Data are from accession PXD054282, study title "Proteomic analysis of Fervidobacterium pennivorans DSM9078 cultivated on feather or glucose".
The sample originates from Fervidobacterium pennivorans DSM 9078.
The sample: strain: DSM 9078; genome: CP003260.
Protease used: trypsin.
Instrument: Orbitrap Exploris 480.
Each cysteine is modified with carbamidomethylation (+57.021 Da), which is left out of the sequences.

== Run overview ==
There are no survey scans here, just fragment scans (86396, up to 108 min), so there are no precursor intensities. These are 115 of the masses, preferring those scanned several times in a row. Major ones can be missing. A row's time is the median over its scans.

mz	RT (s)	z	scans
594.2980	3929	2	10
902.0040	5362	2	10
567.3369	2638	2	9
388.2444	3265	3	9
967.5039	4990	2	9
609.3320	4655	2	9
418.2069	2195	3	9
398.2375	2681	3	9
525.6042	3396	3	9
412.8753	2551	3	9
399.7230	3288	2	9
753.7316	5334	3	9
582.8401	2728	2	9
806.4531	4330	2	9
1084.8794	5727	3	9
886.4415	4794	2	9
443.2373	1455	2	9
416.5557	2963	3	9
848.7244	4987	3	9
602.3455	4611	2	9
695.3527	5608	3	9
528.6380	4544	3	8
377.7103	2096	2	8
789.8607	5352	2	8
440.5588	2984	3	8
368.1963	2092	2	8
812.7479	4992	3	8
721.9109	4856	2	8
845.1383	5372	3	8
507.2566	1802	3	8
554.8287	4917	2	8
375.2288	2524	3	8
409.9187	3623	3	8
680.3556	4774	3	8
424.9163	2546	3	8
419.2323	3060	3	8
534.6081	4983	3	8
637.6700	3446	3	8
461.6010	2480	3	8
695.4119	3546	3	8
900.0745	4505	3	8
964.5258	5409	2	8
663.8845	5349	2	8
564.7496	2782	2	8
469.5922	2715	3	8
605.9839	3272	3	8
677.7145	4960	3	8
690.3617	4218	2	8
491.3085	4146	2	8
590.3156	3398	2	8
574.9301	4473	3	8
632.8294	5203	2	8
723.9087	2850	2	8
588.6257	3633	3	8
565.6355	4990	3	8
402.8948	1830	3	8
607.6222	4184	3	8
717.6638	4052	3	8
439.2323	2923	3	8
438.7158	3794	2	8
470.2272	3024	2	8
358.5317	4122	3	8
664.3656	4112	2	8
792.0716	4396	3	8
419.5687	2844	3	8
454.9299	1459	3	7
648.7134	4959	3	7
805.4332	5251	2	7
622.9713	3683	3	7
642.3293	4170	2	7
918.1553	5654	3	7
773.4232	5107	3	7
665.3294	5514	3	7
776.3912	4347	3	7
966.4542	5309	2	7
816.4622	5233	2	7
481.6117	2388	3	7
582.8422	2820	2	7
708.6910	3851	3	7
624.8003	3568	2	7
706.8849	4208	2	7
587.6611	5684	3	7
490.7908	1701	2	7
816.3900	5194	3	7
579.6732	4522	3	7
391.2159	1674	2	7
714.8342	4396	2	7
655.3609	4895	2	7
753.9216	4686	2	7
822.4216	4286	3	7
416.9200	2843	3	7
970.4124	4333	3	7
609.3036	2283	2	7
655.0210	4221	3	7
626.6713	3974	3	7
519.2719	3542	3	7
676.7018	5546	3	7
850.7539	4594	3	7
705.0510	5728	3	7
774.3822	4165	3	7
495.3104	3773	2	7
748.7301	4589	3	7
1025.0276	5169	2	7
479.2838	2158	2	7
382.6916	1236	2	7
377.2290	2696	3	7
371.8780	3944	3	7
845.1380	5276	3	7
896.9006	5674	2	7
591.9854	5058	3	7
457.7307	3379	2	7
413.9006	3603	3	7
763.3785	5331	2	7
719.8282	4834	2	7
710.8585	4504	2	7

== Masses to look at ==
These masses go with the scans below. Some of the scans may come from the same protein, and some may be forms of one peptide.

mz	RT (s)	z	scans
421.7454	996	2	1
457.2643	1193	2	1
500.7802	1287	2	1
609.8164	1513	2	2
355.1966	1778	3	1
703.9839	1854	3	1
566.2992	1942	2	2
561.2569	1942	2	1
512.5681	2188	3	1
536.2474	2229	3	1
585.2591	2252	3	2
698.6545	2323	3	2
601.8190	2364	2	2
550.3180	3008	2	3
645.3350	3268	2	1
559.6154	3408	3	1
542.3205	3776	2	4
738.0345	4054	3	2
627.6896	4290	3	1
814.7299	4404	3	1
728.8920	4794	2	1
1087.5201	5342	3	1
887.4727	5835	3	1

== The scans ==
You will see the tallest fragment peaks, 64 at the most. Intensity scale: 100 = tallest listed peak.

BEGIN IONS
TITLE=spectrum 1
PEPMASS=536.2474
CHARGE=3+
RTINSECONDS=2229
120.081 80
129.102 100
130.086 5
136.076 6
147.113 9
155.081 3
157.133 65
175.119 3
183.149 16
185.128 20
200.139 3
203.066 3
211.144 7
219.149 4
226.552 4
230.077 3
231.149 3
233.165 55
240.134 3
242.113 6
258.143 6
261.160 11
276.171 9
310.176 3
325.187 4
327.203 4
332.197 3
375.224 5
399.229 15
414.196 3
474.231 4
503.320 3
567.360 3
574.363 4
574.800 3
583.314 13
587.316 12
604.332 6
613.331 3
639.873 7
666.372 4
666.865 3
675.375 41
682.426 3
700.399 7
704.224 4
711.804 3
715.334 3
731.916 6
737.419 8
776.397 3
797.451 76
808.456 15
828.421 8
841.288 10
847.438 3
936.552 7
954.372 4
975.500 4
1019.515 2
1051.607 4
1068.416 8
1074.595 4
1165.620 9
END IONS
Assigned peaks:
157.133  a2
185.128  b2
841.288  y7
1068.416  y9
704.224  y6
954.372  y8
711.804  y13^2
Top candidate: ALSGPINIHCDHSDA [80%]; or something unlisted [20%]

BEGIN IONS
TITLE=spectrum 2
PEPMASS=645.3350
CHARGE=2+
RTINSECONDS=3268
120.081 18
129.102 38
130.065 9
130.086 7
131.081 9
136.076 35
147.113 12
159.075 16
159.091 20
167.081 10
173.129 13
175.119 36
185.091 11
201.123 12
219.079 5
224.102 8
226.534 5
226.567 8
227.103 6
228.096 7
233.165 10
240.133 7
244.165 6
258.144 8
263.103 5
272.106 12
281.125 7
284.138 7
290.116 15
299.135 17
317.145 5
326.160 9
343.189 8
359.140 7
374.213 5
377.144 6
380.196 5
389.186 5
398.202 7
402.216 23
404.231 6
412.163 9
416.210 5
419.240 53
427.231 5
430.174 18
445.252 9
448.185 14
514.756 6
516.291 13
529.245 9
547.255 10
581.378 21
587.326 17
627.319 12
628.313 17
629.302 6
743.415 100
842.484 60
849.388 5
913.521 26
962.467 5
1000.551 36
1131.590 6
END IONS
Assigned peaks:
743.415  y9
842.484  y10
175.119  y1
1000.551  y12
913.521  y11
430.174  b5-H2O
628.313  b7-H2O
587.326  y7
159.075  b2
290.116  b3
448.185  b5
516.291  y6
627.319  y8-NH3
272.106  b3-H2O
547.255  b6
529.245  b6-H2O
131.081  a2
445.252  y5
258.144  internal SAV
240.133  internal SAV-H2O
359.140  b4-H2O
377.144  b4
1131.590  y13
374.213  y4
219.079  internal MS
389.186  internal MSAV
Top candidate: SAMSAVVGAAAAGAR [99%]

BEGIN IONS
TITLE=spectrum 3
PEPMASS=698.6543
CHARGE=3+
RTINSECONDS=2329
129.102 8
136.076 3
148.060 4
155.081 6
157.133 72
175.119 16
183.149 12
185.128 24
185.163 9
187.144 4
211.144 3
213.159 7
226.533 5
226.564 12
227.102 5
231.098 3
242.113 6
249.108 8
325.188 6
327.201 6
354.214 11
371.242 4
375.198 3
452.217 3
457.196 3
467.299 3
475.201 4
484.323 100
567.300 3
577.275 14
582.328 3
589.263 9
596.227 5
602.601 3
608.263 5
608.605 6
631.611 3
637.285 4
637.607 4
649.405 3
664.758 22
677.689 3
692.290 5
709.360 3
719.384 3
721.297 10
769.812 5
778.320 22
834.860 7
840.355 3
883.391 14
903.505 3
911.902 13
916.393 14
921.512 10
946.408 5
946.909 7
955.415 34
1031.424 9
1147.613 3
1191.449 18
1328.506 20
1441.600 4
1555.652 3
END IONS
Assigned peaks:
157.133  a2
955.415  y17^2
185.128  b2
778.320  y13^2
664.758  y11^2
1328.506  y11
1191.449  y10
175.119  y1
577.275  y5
883.391  y15^2
916.393  y8
911.902  y16^2
183.149  internal PI-CO
721.297  y12^2
1031.424  y9
946.909  y17-NH3^2
834.860  y14^2
242.113  internal SGP
325.188  internal PIN
155.081  internal GP
946.408  y17-H2O^2
596.227  y10^2
769.812  y13-NH3^2
1441.600  y12
211.144  internal PI
903.505  b9
375.198  y3
Top candidate: ALSGPINIHCDHSDAMAER [99%]

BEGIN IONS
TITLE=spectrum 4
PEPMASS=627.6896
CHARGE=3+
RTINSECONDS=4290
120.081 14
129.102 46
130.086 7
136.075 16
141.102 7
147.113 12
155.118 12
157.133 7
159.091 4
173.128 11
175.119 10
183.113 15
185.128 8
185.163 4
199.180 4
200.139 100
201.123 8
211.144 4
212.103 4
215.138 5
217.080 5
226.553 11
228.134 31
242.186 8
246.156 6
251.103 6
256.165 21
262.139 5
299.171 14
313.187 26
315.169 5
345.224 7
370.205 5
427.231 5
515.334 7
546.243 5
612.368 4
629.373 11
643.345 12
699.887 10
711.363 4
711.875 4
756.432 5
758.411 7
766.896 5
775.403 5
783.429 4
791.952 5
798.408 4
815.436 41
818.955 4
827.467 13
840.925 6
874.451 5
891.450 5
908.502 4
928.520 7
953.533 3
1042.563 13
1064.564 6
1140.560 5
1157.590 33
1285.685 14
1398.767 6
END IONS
Assigned peaks:
200.139  a2
815.436  y8
1157.590  y11
228.134  b2
256.165  internal IAA
1285.685  y12
299.171  b3
827.467  y16^2
1042.563  y10
643.345  y12^2
629.373  y6
175.119  y1
699.887  y13^2
242.186  internal LK
185.128  internal IA
345.224  y3
157.133  internal IA-CO
758.411  y7
515.334  y5
928.520  y9
1398.767  y13
246.156  y2
370.205  b4
791.952  y15^2
756.432  y14^2
1140.560  y11-NH3
818.955  y16-NH3^2
798.408  y8-NH3
783.429  y15-NH3^2
953.533  b9
Top candidate: NIAAILKDNIGENGIVAR [99%]

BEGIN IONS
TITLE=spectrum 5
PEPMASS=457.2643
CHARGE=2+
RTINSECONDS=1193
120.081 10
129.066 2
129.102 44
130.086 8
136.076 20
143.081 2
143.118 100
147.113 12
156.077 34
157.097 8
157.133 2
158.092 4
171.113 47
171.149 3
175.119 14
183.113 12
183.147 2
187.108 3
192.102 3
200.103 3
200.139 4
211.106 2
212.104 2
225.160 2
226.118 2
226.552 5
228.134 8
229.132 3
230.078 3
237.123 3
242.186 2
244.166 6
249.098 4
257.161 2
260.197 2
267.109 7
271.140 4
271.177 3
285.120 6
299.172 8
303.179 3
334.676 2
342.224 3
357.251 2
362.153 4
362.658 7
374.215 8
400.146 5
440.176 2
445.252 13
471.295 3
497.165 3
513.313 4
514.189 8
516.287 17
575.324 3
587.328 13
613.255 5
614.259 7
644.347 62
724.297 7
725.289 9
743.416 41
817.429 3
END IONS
Relative to scan 2, this peptide measures about 376.14 Da lighter. The peaks in common include that scan's y1, y4, y5, y6, y7 and y9. Shifted by that mass: that scan's b6 to 171.113 (b2 here).
Assigned peaks:
143.118  a2
644.347  y8
171.113  b2
129.102  internal VG-CO
743.416  y9
516.287  y6
175.119  y1
445.252  y5
587.328  y7
299.172  internal VGAA
157.097  internal VG
228.134  internal VGA
374.215  y4
271.140  internal GAAA
158.092  y1-NH3
303.179  y3
229.132  y2-NH3
200.103  internal GAA
242.186  a3
129.066  internal GA
143.081  internal AA
Top candidate: AVVGAAAAGAR [99%]

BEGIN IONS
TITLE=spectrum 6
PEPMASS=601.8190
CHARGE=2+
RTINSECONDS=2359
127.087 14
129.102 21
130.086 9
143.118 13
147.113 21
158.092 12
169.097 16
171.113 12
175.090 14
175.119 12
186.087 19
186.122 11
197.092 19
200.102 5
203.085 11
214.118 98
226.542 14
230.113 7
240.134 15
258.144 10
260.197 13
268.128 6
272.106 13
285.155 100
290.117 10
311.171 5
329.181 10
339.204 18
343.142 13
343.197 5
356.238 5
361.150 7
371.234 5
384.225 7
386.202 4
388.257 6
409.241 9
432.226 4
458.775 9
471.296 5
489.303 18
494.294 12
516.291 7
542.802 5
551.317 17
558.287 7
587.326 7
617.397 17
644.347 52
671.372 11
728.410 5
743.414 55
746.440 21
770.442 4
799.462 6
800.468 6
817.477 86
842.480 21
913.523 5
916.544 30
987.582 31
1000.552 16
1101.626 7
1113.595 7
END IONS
Compared with scan 2, this peptide measures about 87.03 Da lighter. The peaks in common include that scan's y1, y6, y7, y9, y10, y11 and y12. Moved by the same mass: that scan's b3 to 203.085 (b2 here), b4 to 290.117 (b3 here), b5 to 361.150 (b4 here).
Assigned peaks:
285.155  internal AAAA
214.118  internal AAA
743.414  y9
644.347  y8
842.480  y10
1000.552  y12
240.134  internal SAV-H2O
175.090  a2
343.142  b4-H2O
272.106  b3-H2O
175.119  y1
158.092  y1-NH3
203.085  b2
290.117  b3
258.144  internal SAV
516.291  y6
361.150  b4
587.326  y7
913.523  y11
200.102  internal GAA
Top candidate: AMSAVVGAAAAGAR [99%]

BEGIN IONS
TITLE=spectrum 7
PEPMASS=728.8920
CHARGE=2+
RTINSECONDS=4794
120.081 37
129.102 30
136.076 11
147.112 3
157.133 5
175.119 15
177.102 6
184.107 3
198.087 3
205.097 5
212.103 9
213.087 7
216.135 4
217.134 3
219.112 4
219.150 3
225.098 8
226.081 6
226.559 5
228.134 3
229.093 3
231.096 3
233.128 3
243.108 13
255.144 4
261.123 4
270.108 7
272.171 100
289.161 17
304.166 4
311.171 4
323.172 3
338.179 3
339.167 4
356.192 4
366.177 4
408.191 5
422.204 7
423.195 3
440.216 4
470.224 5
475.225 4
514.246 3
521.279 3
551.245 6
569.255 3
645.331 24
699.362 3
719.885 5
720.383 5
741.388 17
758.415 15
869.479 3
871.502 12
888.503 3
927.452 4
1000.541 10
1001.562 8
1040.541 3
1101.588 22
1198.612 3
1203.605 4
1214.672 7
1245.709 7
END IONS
Assigned peaks:
645.331  y6
1101.588  y10
289.161  y2
741.388  y7-NH3
758.415  y7
175.119  y1
243.108  b2
871.502  y8
1000.541  y9
225.098  b2-H2O
1214.672  y11
226.081  b2-NH3
720.383  prec-NH3^2
719.885  prec-H2O^2
440.216  b4-NH3
356.192  b3
475.225  y4
339.167  b3-NH3
569.255  b5-NH3
323.172  y6^2
869.479  b8
699.362  b6
338.179  b3-H2O
Top candidate: QNITELIGLADNR [99%]

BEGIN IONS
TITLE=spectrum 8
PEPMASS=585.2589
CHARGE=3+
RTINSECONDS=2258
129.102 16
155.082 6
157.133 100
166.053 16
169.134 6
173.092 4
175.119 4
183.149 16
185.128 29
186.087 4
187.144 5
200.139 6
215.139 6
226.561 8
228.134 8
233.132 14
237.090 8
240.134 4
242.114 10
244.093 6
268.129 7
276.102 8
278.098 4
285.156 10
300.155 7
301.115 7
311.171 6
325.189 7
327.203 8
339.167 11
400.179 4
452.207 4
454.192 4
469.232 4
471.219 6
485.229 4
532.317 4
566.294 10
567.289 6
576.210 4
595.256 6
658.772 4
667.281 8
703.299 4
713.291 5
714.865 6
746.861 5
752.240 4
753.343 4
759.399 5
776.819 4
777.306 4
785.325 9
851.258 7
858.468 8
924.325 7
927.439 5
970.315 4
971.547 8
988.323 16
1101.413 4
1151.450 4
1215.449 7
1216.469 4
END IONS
Against scan 3, the neutral mass is about 340.19 Da lighter. Shared peaks include that scan's b2. Moved by the same mass: that scan's y5 to 237.090 (y2 here), y8 to 576.210 (y5 here), y10 to 851.258 (y7 here), y11 to 988.323 (y8 here), y12 to 1101.413 (y9 here).
Assigned peaks:
157.133  a2
185.128  b2
988.323  y8
166.053  y1
242.114  internal SGP
785.325  y14^2
237.090  y2
228.134  internal IN
924.325  y8-CH4SO
1215.449  y10
851.258  y7
325.189  internal PIN
200.139  internal IN-CO
155.082  internal GP
311.171  b4-H2O
713.291  y12^2
970.315  y8-H2O
1151.450  y10-CH4SO
1101.413  y9
576.210  y5
173.092  y2-CH4SO
Top candidate: ALSGPINIHCDHSDAM(+15.99) [99%]

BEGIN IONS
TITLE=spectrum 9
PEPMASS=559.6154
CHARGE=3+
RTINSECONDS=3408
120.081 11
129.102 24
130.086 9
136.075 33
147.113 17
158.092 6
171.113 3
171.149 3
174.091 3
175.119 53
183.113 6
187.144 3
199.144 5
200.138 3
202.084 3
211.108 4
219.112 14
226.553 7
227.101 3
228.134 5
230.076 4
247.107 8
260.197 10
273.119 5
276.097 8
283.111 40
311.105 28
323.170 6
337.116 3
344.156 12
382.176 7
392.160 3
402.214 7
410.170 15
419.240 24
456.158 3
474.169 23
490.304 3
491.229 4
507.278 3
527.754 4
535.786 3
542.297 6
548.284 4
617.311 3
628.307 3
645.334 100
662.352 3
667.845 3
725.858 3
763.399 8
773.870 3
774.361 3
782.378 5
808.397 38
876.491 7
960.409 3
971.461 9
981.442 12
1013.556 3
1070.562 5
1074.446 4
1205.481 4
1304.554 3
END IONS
Assigned peaks:
645.334  y6-NH3
136.075  imm Y
129.102  y1-H2O
147.113  y1
260.197  y2
130.086  y1-NH3
763.399  y7
876.491  y8
323.170  y6-NH3^2
1070.562  y10
228.134  b2
782.378  y14^2
211.108  b2-NH3
527.754  b10-H2O^2
617.311  y11^2
200.138  a2
662.352  y6
490.304  y4
535.786  y10^2
507.278  y9^2
667.845  y12^2
1013.556  y9
773.870  y14-NH3^2
Top candidate: INDTYGHLTGDMVLK [99%]
Probably mixed in: M(+15.99)YYPEPFR, charge 2, m/z 559.75; its peaks: y1 175.119, b2 311.105, y3 419.240, b3 474.169, y4 548.284, y6 808.397, y7 971.461

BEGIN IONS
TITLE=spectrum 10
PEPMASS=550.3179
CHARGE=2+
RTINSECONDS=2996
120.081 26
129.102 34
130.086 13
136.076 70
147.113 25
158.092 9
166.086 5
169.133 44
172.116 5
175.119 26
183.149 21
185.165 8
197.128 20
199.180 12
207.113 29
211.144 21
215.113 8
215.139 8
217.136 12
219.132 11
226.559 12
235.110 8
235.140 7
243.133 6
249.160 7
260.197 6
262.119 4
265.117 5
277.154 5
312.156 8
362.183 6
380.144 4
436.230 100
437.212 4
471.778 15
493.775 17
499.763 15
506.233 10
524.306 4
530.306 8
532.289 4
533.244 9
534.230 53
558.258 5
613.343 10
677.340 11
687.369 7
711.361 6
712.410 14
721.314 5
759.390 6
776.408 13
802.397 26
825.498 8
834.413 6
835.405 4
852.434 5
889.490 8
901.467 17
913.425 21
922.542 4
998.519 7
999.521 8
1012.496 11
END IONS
Assigned peaks:
175.119  y1
211.144  b2
183.149  a2
493.775  y9^2
712.410  y7-CH4SO
776.408  y7
677.340  y6
613.343  y6-CH4SO
158.092  y1-NH3
825.498  y8-CH4SO
530.306  y5
889.490  y8
922.542  y9-CH4SO
Top candidate: LPIVM(+15.99)AVANR [99%]
Probably mixed in: VPVDYTYIK, charge 2, m/z 549.30; its peaks: y1 147.113, b2 197.128, y2 260.197, y4 524.306, y5 687.369, y6 802.397, y7 901.467, y8 998.519

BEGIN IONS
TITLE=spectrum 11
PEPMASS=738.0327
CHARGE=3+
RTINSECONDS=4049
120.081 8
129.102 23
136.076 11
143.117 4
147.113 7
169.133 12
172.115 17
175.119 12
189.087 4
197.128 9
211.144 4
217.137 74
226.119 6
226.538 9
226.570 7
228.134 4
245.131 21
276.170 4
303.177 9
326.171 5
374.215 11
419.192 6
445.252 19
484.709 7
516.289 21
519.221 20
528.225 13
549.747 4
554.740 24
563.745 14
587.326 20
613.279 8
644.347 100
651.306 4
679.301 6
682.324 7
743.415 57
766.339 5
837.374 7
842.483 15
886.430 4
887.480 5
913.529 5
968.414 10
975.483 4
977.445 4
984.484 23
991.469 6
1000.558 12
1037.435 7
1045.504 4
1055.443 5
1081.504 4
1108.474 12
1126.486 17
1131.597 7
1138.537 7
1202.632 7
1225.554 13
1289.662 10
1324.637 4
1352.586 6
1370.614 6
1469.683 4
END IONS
Compared with scan 2, the neutral mass is about 922.42 Da heavier. Shared peaks include that scan's y5, y6, y7, y9, y10, y11, y12 and y13. Shifted by that mass: that scan's b2 to 1081.504 (b10 here), b5 to 1370.614 (b13 here), b6 to 1469.683 (b14 here).
Assigned peaks:
644.347  y8
217.137  a2
743.415  y9
984.484  y21^2
516.289  y6
245.131  b2
587.326  y7
445.252  y5
842.483  y10
1000.558  y12
169.133  internal PV-CO
175.119  y1
374.215  y4
1289.662  y15
303.177  y3
197.128  internal PV
1131.597  y13
1202.632  y14
679.301  internal PVESEH
1352.586  b13-H2O
1370.614  b13
913.529  y11
326.171  internal PVE
1469.683  b14
1081.504  b10
975.483  y21-H2O^2
886.430  y19^2
228.134  internal VGA
211.144  internal IP
Top candidate: MIPVESEHSAMSAVVGAAAAGAR [99%]

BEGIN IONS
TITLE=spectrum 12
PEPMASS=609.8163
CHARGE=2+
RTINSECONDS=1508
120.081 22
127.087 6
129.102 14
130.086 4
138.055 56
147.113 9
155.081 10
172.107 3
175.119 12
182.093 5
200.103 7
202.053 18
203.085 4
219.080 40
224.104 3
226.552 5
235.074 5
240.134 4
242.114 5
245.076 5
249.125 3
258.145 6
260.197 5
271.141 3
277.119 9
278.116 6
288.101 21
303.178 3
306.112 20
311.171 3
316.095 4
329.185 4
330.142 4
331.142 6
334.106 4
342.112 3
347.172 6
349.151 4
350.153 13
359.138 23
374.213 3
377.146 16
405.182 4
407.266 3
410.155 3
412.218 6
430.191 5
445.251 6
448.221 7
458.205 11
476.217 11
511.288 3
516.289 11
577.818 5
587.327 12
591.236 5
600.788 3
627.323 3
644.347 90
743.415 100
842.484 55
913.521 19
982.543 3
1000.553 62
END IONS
Relative to scan 6, this peptide measures about 15.99 Da heavier. Recurring here: scan 6's y1, y6, y7, y8, y9, y10, y11 and y12. Shifted by that mass: that scan's b2 to 219.080, b3 to 306.112, b4 to 377.146.
Assigned peaks:
743.415  y9
644.347  y8
1000.553  y12
842.484  y10
219.080  b2
359.138  b4-H2O
288.101  b3-H2O
306.112  b3
913.521  y11
377.146  b4
175.119  y1
587.327  y7
516.289  y6
458.205  b5-H2O
476.217  b5
155.081  b2-CH4SO
448.221  a5
200.103  internal GAA
258.145  internal SAV
445.251  y5
412.218  b5-CH4SO
278.116  a3
242.114  b3-CH4SO
577.818  prec-CH4SO^2
235.074  internal M(+15.99)S
405.182  internal M(+15.99)SAV
240.134  internal SAV-H2O
349.151  a4
374.213  y4
303.178  y3
982.543  y12-H2O
271.141  internal GAAA
627.323  y8-NH3
511.288  b6-CH4SO
Top candidate: AM(+15.99)SAVVGAAAAGAR [99%]

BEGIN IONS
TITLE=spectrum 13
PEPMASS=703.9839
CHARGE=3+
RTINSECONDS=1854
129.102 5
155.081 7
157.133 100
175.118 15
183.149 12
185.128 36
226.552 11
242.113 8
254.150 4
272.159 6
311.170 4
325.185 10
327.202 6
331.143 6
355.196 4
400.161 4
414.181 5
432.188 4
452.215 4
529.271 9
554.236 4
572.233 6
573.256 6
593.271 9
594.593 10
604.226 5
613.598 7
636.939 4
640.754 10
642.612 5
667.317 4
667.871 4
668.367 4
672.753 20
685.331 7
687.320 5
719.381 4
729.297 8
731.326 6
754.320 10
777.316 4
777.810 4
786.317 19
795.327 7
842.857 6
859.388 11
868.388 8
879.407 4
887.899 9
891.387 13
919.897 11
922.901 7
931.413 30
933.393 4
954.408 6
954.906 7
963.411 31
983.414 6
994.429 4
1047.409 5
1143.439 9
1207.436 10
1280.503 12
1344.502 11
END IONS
Relative to scan 3, the neutral mass is about 15.99 Da heavier. The peaks in common include that scan's b2 and y1. Shifted by that mass, divided by the ion's charge: scan 3's y5 to 593.271, y9 to 1047.409, y10 to 1207.436, y10^2 to 604.226, y11 to 1344.502.
Assigned peaks:
157.133  a2
185.128  b2
963.411  y17^2
931.413  y17-CH4SO^2
672.753  y11^2
786.317  y13^2
175.118  y1
891.387  y15^2
1280.503  y11-CH4SO
859.388  y15-CH4SO^2
1344.502  y11
919.897  y16^2
325.185  internal PIN
754.320  y13-CH4SO^2
640.754  y11-CH4SO^2
1207.436  y10
1143.439  y10-CH4SO
887.899  y16-CH4SO^2
593.271  y5
529.271  y5-CH4SO
729.297  y12^2
868.388  y8-CH4SO
242.113  internal SGP
795.327  y7
954.906  y17-NH3^2
613.598  y16^3
155.081  internal GP
272.159  b3
731.326  y7-CH4SO
983.414  y9-CH4SO
954.408  y17-H2O^2
842.857  y14^2
604.226  y10^2
1047.409  y9
642.612  y17^3
254.150  b3-H2O
777.810  y13-NH3^2
777.316  y7-H2O
355.196  internal LSGP
311.170  b4-H2O
Top candidate: ALSGPINIHCDHSDAM(+15.99)AER [99%]

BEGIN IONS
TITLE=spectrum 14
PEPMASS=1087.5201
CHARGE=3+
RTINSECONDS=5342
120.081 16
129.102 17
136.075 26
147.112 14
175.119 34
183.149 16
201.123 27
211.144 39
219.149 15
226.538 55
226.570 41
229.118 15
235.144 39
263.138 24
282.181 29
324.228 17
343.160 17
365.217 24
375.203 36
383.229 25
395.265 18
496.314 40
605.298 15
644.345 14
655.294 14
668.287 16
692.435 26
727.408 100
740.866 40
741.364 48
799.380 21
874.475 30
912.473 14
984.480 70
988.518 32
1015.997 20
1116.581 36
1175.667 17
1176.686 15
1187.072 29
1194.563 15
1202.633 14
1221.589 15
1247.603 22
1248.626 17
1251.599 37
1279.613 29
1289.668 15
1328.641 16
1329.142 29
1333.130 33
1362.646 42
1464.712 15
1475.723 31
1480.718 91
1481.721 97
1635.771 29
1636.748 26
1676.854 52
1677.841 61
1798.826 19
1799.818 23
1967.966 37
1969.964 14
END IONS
Relative to scan 11, the neutral mass is about 1048.46 Da heavier. Recurring here: scan 11's y1, y8, y14, y15 and y21^2.
Assigned peaks:
984.480  y21^2
235.144  a2
1967.966  y21
175.119  y1
1329.142  y27^2 iso1
136.075  imm Y
263.138  b2
1328.641  y27^2
605.298  b6
1221.589  y25^2
1289.668  y15
644.345  y8
1202.633  y14
Top candidate: YVADGVVDTEMIPVESEHSAMSAVVGAAAAGAR [90%]
Probably mixed in: VFQYCLDMQNFPQEVVR, charge 2, m/z 1087.01; its peaks: b3 375.203, y6 727.408, y7 874.475, y8 988.518, y9 1116.581, y11 1362.646, y12 1475.723, y13 1635.771, y14 1798.826

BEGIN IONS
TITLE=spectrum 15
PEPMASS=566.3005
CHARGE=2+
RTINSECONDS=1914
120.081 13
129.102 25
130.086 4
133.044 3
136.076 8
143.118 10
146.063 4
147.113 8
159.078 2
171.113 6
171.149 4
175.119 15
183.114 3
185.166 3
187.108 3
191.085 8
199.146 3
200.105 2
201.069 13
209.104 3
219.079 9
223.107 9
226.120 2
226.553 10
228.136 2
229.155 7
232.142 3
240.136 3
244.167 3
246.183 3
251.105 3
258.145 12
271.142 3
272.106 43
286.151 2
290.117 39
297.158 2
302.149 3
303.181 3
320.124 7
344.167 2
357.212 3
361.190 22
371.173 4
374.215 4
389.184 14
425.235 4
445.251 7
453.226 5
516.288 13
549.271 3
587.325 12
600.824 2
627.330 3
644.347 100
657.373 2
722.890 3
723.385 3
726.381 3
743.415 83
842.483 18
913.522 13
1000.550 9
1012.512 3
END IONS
Against scan 6, this peptide measures about 71.04 Da lighter. Shared peaks include scan 6's y1, y6, y7, y8, y9, y10, y11 and y12. Shifted by that mass: scan 6's b3 to 219.079 (b2 here), b4 to 290.117 (b3 here).
Assigned peaks:
644.347  y8
743.415  y9
272.106  b3-H2O
290.117  b3
361.190  a4
842.483  y10
175.119  y1
389.184  b4
913.522  y11
201.069  b2-H2O
516.288  y6
587.325  y7
258.145  internal SAV
143.118  internal AV-CO
219.079  b2
1000.550  y12
191.085  a2
445.251  y5
171.113  internal AV
171.149  internal VV-CO
374.215  y4
371.173  b4-H2O
271.142  internal GAAA
303.181  y3
726.381  y9-NH3
357.212  internal SAVV
199.146  internal VV
240.136  internal SAV-H2O
286.151  y3-NH3
228.136  internal VGA
159.078  internal SA
Top candidate: MSAVVGAAAAGAR [99%]

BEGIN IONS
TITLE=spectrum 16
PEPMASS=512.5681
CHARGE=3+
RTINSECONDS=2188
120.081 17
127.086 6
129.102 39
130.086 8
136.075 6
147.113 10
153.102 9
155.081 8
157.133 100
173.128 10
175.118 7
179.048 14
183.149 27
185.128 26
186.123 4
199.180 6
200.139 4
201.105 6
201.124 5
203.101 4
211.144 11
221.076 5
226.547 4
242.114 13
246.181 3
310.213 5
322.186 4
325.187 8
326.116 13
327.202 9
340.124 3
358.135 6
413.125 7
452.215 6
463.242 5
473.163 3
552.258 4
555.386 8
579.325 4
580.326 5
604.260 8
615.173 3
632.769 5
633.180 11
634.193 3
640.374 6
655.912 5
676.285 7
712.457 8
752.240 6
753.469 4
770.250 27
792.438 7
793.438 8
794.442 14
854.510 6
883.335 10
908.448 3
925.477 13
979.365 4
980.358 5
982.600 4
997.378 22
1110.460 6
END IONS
Relative to scan 3, this peptide measures about 558.26 Da lighter. Shared peaks include scan 3's b2. Shifted by that mass, divided by the ion's charge: that scan's y8 to 358.135 (y3 here), y9 to 473.163 (y4 here), y11 to 770.250 (y6 here), y12 to 883.335 (y7 here), y15^2 to 604.260 (y10^2 here).
Assigned peaks:
157.133  a2
770.250  y6
185.128  b2
997.378  y8
242.114  internal SGP
883.335  y7
604.260  y10^2
325.187  internal PIN
676.285  y12^2
413.125  internal HCD
358.135  y3
1110.460  y9
752.240  y6-H2O
221.076  y2
980.358  y8-NH3
632.769  y11^2
979.365  y8-H2O
473.163  y4
340.124  y3-H2O
Top candidate: ALSGPINIHCDHSD [99%]

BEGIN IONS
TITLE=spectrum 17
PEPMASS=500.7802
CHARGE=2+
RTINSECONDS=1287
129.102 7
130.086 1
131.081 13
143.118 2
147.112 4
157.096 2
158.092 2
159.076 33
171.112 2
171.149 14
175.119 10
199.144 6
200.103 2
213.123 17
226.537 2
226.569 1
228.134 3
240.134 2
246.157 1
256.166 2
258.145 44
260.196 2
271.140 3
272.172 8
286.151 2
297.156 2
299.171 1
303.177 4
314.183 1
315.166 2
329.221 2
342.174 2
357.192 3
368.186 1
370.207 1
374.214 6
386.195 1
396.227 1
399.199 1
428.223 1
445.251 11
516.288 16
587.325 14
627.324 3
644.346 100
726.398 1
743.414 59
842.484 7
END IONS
Relative to scan 5, this peptide measures about 87.03 Da heavier. The peaks in common include that scan's y1, y3, y4, y5, y6, y7, y8 and y9. Moved by the same mass: that scan's b2 to 258.145 (b3 here).
Assigned peaks:
644.346  y8
743.414  y9
258.145  b3
159.076  b2
516.288  y6
587.325  y7
171.149  internal VV-CO
131.081  a2
445.251  y5
175.119  y1
842.484  y10
129.102  internal VG-CO
374.214  y4
199.144  internal VV
303.177  y3
271.140  internal GAAA
228.134  internal VGA
357.192  y4-NH3
627.324  y8-NH3
286.151  y3-NH3
240.134  b3-H2O
157.096  internal VG
143.118  internal AV-CO
256.166  internal VVG
200.103  internal GAA
171.112  internal AV
158.092  y1-NH3
299.171  internal VGAA
428.223  y5-NH3
396.227  b5-H2O
246.157  y2
Top candidate: SAVVGAAAAGAR [99%]

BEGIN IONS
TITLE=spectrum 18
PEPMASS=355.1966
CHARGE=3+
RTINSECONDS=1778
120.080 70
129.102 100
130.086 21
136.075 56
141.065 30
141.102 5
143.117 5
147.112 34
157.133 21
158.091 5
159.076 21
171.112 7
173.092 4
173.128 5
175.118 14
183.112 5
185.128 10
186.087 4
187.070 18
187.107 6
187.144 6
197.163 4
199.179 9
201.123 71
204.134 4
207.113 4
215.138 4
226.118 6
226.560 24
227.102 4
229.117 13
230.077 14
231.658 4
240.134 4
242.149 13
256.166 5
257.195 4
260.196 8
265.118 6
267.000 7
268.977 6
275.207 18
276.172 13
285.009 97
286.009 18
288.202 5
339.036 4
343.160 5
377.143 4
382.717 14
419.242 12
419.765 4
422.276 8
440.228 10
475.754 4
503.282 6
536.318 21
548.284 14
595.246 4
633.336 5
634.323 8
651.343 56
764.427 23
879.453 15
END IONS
Assigned peaks:
129.102  y1-H2O
120.080  imm F
651.343  y5
147.112  y1
764.427  y6
536.318  y4
130.086  y1-NH3
157.133  a2
275.207  y2
879.453  y7
382.717  y6^2
185.128  b2
440.228  y7^2
422.276  y3
634.323  y5-NH3
343.160  internal IDN
633.336  y5-H2O
377.143  internal DNF
475.754  y8^2
257.195  y2-H2O
Top candidate: IADIDNFKK [99%]

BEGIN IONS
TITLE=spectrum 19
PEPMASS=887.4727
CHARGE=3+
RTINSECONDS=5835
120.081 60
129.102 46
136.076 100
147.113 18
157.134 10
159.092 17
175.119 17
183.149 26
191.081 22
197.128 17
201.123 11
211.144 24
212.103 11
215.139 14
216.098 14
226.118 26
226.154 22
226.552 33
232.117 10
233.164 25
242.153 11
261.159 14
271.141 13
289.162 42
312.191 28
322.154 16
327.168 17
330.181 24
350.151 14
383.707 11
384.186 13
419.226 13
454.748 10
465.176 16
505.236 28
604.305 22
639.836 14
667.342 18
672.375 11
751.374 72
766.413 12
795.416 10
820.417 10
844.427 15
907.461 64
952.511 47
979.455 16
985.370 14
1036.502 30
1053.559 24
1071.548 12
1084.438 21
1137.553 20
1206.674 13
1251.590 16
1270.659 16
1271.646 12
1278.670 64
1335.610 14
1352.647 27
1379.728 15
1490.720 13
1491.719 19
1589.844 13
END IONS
Assigned peaks:
136.076  imm Y
1278.670  y11
120.081  imm F
952.511  y8
129.102  y1-H2O
312.191  internal PIT
1053.559  y9
147.113  y1
667.342  b6
327.168  internal TPQ
1379.728  y12
639.836  y11^2
419.226  y7-H2O^2
1589.844  y14
1071.548  b10
766.413  b7
242.153  b2
201.123  y2-NH3
795.416  y14^2
820.417  b8-NH3
Top candidate: QINPDVVAAYPITPQTPVVEYFAK [90%]
Probably mixed in: YWDYDQNVLITNTEGVFVTDNR, charge 3, m/z 888.09; its peaks: y1 175.119, y2 289.162, b2 350.151, b3 465.176, y4 505.236, y5 604.305, y6 751.374, y8 907.461, b7 985.370, y9 1036.502, b8 1084.438, y10 1137.553, y11 1251.590, y12 1352.647

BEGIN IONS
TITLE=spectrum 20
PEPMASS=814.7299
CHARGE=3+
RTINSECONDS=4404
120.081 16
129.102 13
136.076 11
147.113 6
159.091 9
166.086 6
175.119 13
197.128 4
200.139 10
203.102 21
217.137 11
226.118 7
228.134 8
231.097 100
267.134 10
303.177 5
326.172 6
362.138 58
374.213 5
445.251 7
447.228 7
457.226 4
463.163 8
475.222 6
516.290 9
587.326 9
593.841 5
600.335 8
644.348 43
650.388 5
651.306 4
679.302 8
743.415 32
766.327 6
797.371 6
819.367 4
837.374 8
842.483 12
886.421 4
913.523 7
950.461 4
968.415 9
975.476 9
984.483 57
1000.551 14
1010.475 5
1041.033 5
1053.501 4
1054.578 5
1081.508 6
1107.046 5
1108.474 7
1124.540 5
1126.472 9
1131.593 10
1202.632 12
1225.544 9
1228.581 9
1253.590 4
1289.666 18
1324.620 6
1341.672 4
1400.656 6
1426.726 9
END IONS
Against scan 11, this peptide measures about 230.09 Da heavier. Recurring here: scan 11's y10, y11, y12, y13, y14, y15, y19^2 and y21^2. Shifted by that mass: that scan's b2 to 475.222 (b4 here).
Assigned peaks:
231.097  b2
362.138  b3
984.483  y21^2
644.348  y8
743.415  y9
203.102  a2
1289.666  y15
1000.551  y12
175.119  y1
842.483  y10
1202.632  y14
1131.593  y13
975.476  y21-H2O^2
1426.726  y16
516.290  y6
587.326  y7
679.302  internal PVESEH
228.134  internal VGA
445.251  y5
447.228  a4
913.523  y11
475.222  b4
326.172  internal PVE
303.177  y3
374.213  y4
1041.033  y22^2
197.128  internal PV
886.421  y19^2
Top candidate: TEMIPVESEHSAMSAVVGAAAAGAR [99%]

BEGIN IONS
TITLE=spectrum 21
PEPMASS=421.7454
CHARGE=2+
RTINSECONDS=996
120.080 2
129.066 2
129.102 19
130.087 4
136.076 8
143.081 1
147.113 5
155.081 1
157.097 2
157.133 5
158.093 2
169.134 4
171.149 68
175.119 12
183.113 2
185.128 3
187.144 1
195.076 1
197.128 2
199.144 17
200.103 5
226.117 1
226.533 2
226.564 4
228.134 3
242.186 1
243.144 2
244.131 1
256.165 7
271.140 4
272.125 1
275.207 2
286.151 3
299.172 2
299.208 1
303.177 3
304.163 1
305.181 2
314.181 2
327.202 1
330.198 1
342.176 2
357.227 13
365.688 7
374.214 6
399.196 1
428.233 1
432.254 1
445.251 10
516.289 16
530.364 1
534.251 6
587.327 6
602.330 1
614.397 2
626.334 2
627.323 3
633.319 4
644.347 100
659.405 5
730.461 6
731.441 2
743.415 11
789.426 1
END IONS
Relative to scan 5, the neutral mass is about 71.04 Da lighter. The peaks in common include scan 5's y1, y3, y4, y5, y6, y7, y8 and y9.
Assigned peaks:
644.347  y8
171.149  a2
129.102  internal VG-CO
199.144  b2
516.289  y6
175.119  y1
743.415  y9
445.251  y5
256.165  b3
587.327  y7
374.214  y4
200.103  internal GAA
271.140  internal GAAA
228.134  internal VGA
627.323  y8-NH3
303.177  y3
286.151  y3-NH3
158.093  y1-NH3
129.066  internal GA
299.172  internal VGAA
157.097  internal VG
327.202  b4
299.208  a4
143.081  internal AA
Top candidate: VVGAAAAGAR [99%]

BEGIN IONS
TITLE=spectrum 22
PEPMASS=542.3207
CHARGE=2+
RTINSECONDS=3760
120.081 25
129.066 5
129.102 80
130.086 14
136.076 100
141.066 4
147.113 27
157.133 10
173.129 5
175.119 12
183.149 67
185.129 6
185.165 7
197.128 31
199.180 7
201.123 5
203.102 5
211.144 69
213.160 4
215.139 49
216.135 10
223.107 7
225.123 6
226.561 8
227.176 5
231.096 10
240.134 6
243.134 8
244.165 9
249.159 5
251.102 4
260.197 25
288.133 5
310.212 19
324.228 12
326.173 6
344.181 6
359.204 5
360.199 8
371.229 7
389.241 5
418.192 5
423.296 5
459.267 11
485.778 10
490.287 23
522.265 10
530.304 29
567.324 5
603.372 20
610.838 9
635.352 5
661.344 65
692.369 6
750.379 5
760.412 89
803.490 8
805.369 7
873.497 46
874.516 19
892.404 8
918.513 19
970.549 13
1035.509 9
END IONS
Against scan 10, this peptide measures about 15.99 Da lighter. The peaks in common include scan 10's b2, y1 and y5. Shifted by that mass, divided by the ion's charge: that scan's y6 to 661.344, y7 to 760.412, y8 to 873.497, y9^2 to 485.778.
Assigned peaks:
760.412  y7
211.144  b2
183.149  a2
661.344  y6
873.497  y8
530.304  y5
310.212  internal PIV
970.549  y9
324.228  b3
175.119  y1
459.267  y4
485.778  y9^2
360.199  y3
423.296  b4
Top candidate: LPIVMAVANR [99%]
Probably mixed in: ELYSSKDSLLTELK, charge 3, m/z 542.63; its peaks: y1 147.113, b2 243.134, y2 260.197, y3 389.241, y4 490.287, y5 603.372, y7 803.490, y8 918.513

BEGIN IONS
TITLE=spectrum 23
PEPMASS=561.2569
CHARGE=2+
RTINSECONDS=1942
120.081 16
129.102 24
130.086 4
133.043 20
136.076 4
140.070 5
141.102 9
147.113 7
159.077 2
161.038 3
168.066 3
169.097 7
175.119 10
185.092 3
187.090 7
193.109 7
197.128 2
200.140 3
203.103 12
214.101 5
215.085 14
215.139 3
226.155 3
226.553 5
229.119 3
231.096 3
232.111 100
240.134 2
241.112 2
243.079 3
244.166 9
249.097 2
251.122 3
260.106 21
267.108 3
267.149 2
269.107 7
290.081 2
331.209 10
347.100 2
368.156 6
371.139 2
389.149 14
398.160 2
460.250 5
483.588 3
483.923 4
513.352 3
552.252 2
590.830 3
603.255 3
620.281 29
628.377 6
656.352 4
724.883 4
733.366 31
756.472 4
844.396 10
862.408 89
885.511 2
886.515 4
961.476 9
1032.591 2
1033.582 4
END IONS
Assigned peaks:
232.111  a2
862.408  y7
733.366  y6
620.281  y5
260.106  b2
133.043  a1
389.149  b3
175.119  y1
331.209  y3
844.396  y7-H2O
961.476  y8
460.250  y4
603.255  y5-NH3
229.119  internal VE
552.252  prec-H2O^2
347.100  internal CEG
371.139  b3-H2O
290.081  internal CE
Top candidate: CVEICEGVR [99%]
Probably mixed in: TEHMFFEKDRIPK, charge 3, m/z 559.95; its peaks: y1 147.113, b2 231.096, y2 244.166, b3 368.156, y4 513.352, y5 628.377, y6 756.472, y7 885.511

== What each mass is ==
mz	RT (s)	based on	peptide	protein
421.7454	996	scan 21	VVGAAAAGAR	Pyruvate synthase subunit PorA (H9UCP6)
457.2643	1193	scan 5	AVVGAAAAGAR	Pyruvate synthase subunit PorA (H9UCP6)
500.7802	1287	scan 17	SAVVGAAAAGAR	Pyruvate synthase subunit PorA (H9UCP6)
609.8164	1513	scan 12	AM(+15.99)SAVVGAAAAGAR	Pyruvate synthase subunit PorA (H9UCP6)
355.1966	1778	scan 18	IADIDNFKK	Diguanylate cyclase (GGDEF) domain-containing protein (H9UBK9)
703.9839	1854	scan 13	ALSGPINIHCDHSDAM(+15.99)AER	Pyruvate synthase subunit PorA (H9UCP6)
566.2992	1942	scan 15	MSAVVGAAAAGAR	Pyruvate synthase subunit PorA (H9UCP6)
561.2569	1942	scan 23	CVEICEGVR	Diguanylate cyclase (GGDEF) domain-containing protein (H9UBK9)
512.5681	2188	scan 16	ALSGPINIHCDHSD	Pyruvate synthase subunit PorA (H9UCP6)
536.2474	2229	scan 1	ALSGPINIHCDHSDA (uncertain)	Pyruvate synthase subunit PorA (H9UCP6), if the peptide is right
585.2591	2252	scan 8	ALSGPINIHCDHSDAM(+15.99)	Pyruvate synthase subunit PorA (H9UCP6)
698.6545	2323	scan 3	ALSGPINIHCDHSDAMAER	Pyruvate synthase subunit PorA (H9UCP6)
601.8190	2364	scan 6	AMSAVVGAAAAGAR	Pyruvate synthase subunit PorA (H9UCP6)
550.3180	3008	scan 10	LPIVM(+15.99)AVANR	Pyruvate synthase subunit PorA (H9UCP6)
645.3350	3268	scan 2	SAMSAVVGAAAAGAR	Pyruvate synthase subunit PorA (H9UCP6)
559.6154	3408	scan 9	INDTYGHLTGDMVLK	Diguanylate cyclase (GGDEF) domain-containing protein (H9UBK9)
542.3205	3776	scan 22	LPIVMAVANR	Pyruvate synthase subunit PorA (H9UCP6)
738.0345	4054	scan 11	MIPVESEHSAMSAVVGAAAAGAR	Pyruvate synthase subunit PorA (H9UCP6)
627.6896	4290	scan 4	NIAAILKDNIGENGIVAR	Diguanylate cyclase (GGDEF) domain-containing protein (H9UBK9)
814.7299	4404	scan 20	TEMIPVESEHSAMSAVVGAAAAGAR	Pyruvate synthase subunit PorA (H9UCP6)
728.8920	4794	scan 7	QNITELIGLADNR	Diguanylate cyclase (GGDEF) domain-containing protein (H9UBK9)
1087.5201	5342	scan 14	YVADGVVDTEMIPVESEHSAMSAVVGAAAAGAR	Pyruvate synthase subunit PorA (H9UCP6)
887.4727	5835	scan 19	QINPDVVAAYPITPQTPVVEYFAK	Pyruvate synthase subunit PorA (H9UCP6)

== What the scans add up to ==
- Scans 2, 3, 5, 6, 8, 10, 11, 12, 13, 14, 15, 16, 17, 19, 20, 21 and 22: 14 peptides of Pyruvate synthase subunit PorA (Ferpe_1201, H9UCP6). These scans cover residues 19-75 and 100-128 of its 389 residues. Scan 1 may belong here too.
- Scans 4, 7, 9, 18 and 23: 5 peptides of Diguanylate cyclase (GGDEF) domain-containing protein (Ferpe_0785, H9UBK9). These scans cover residues 1105-1146, 1163-1171 and 1199-1211 of its 1226 residues.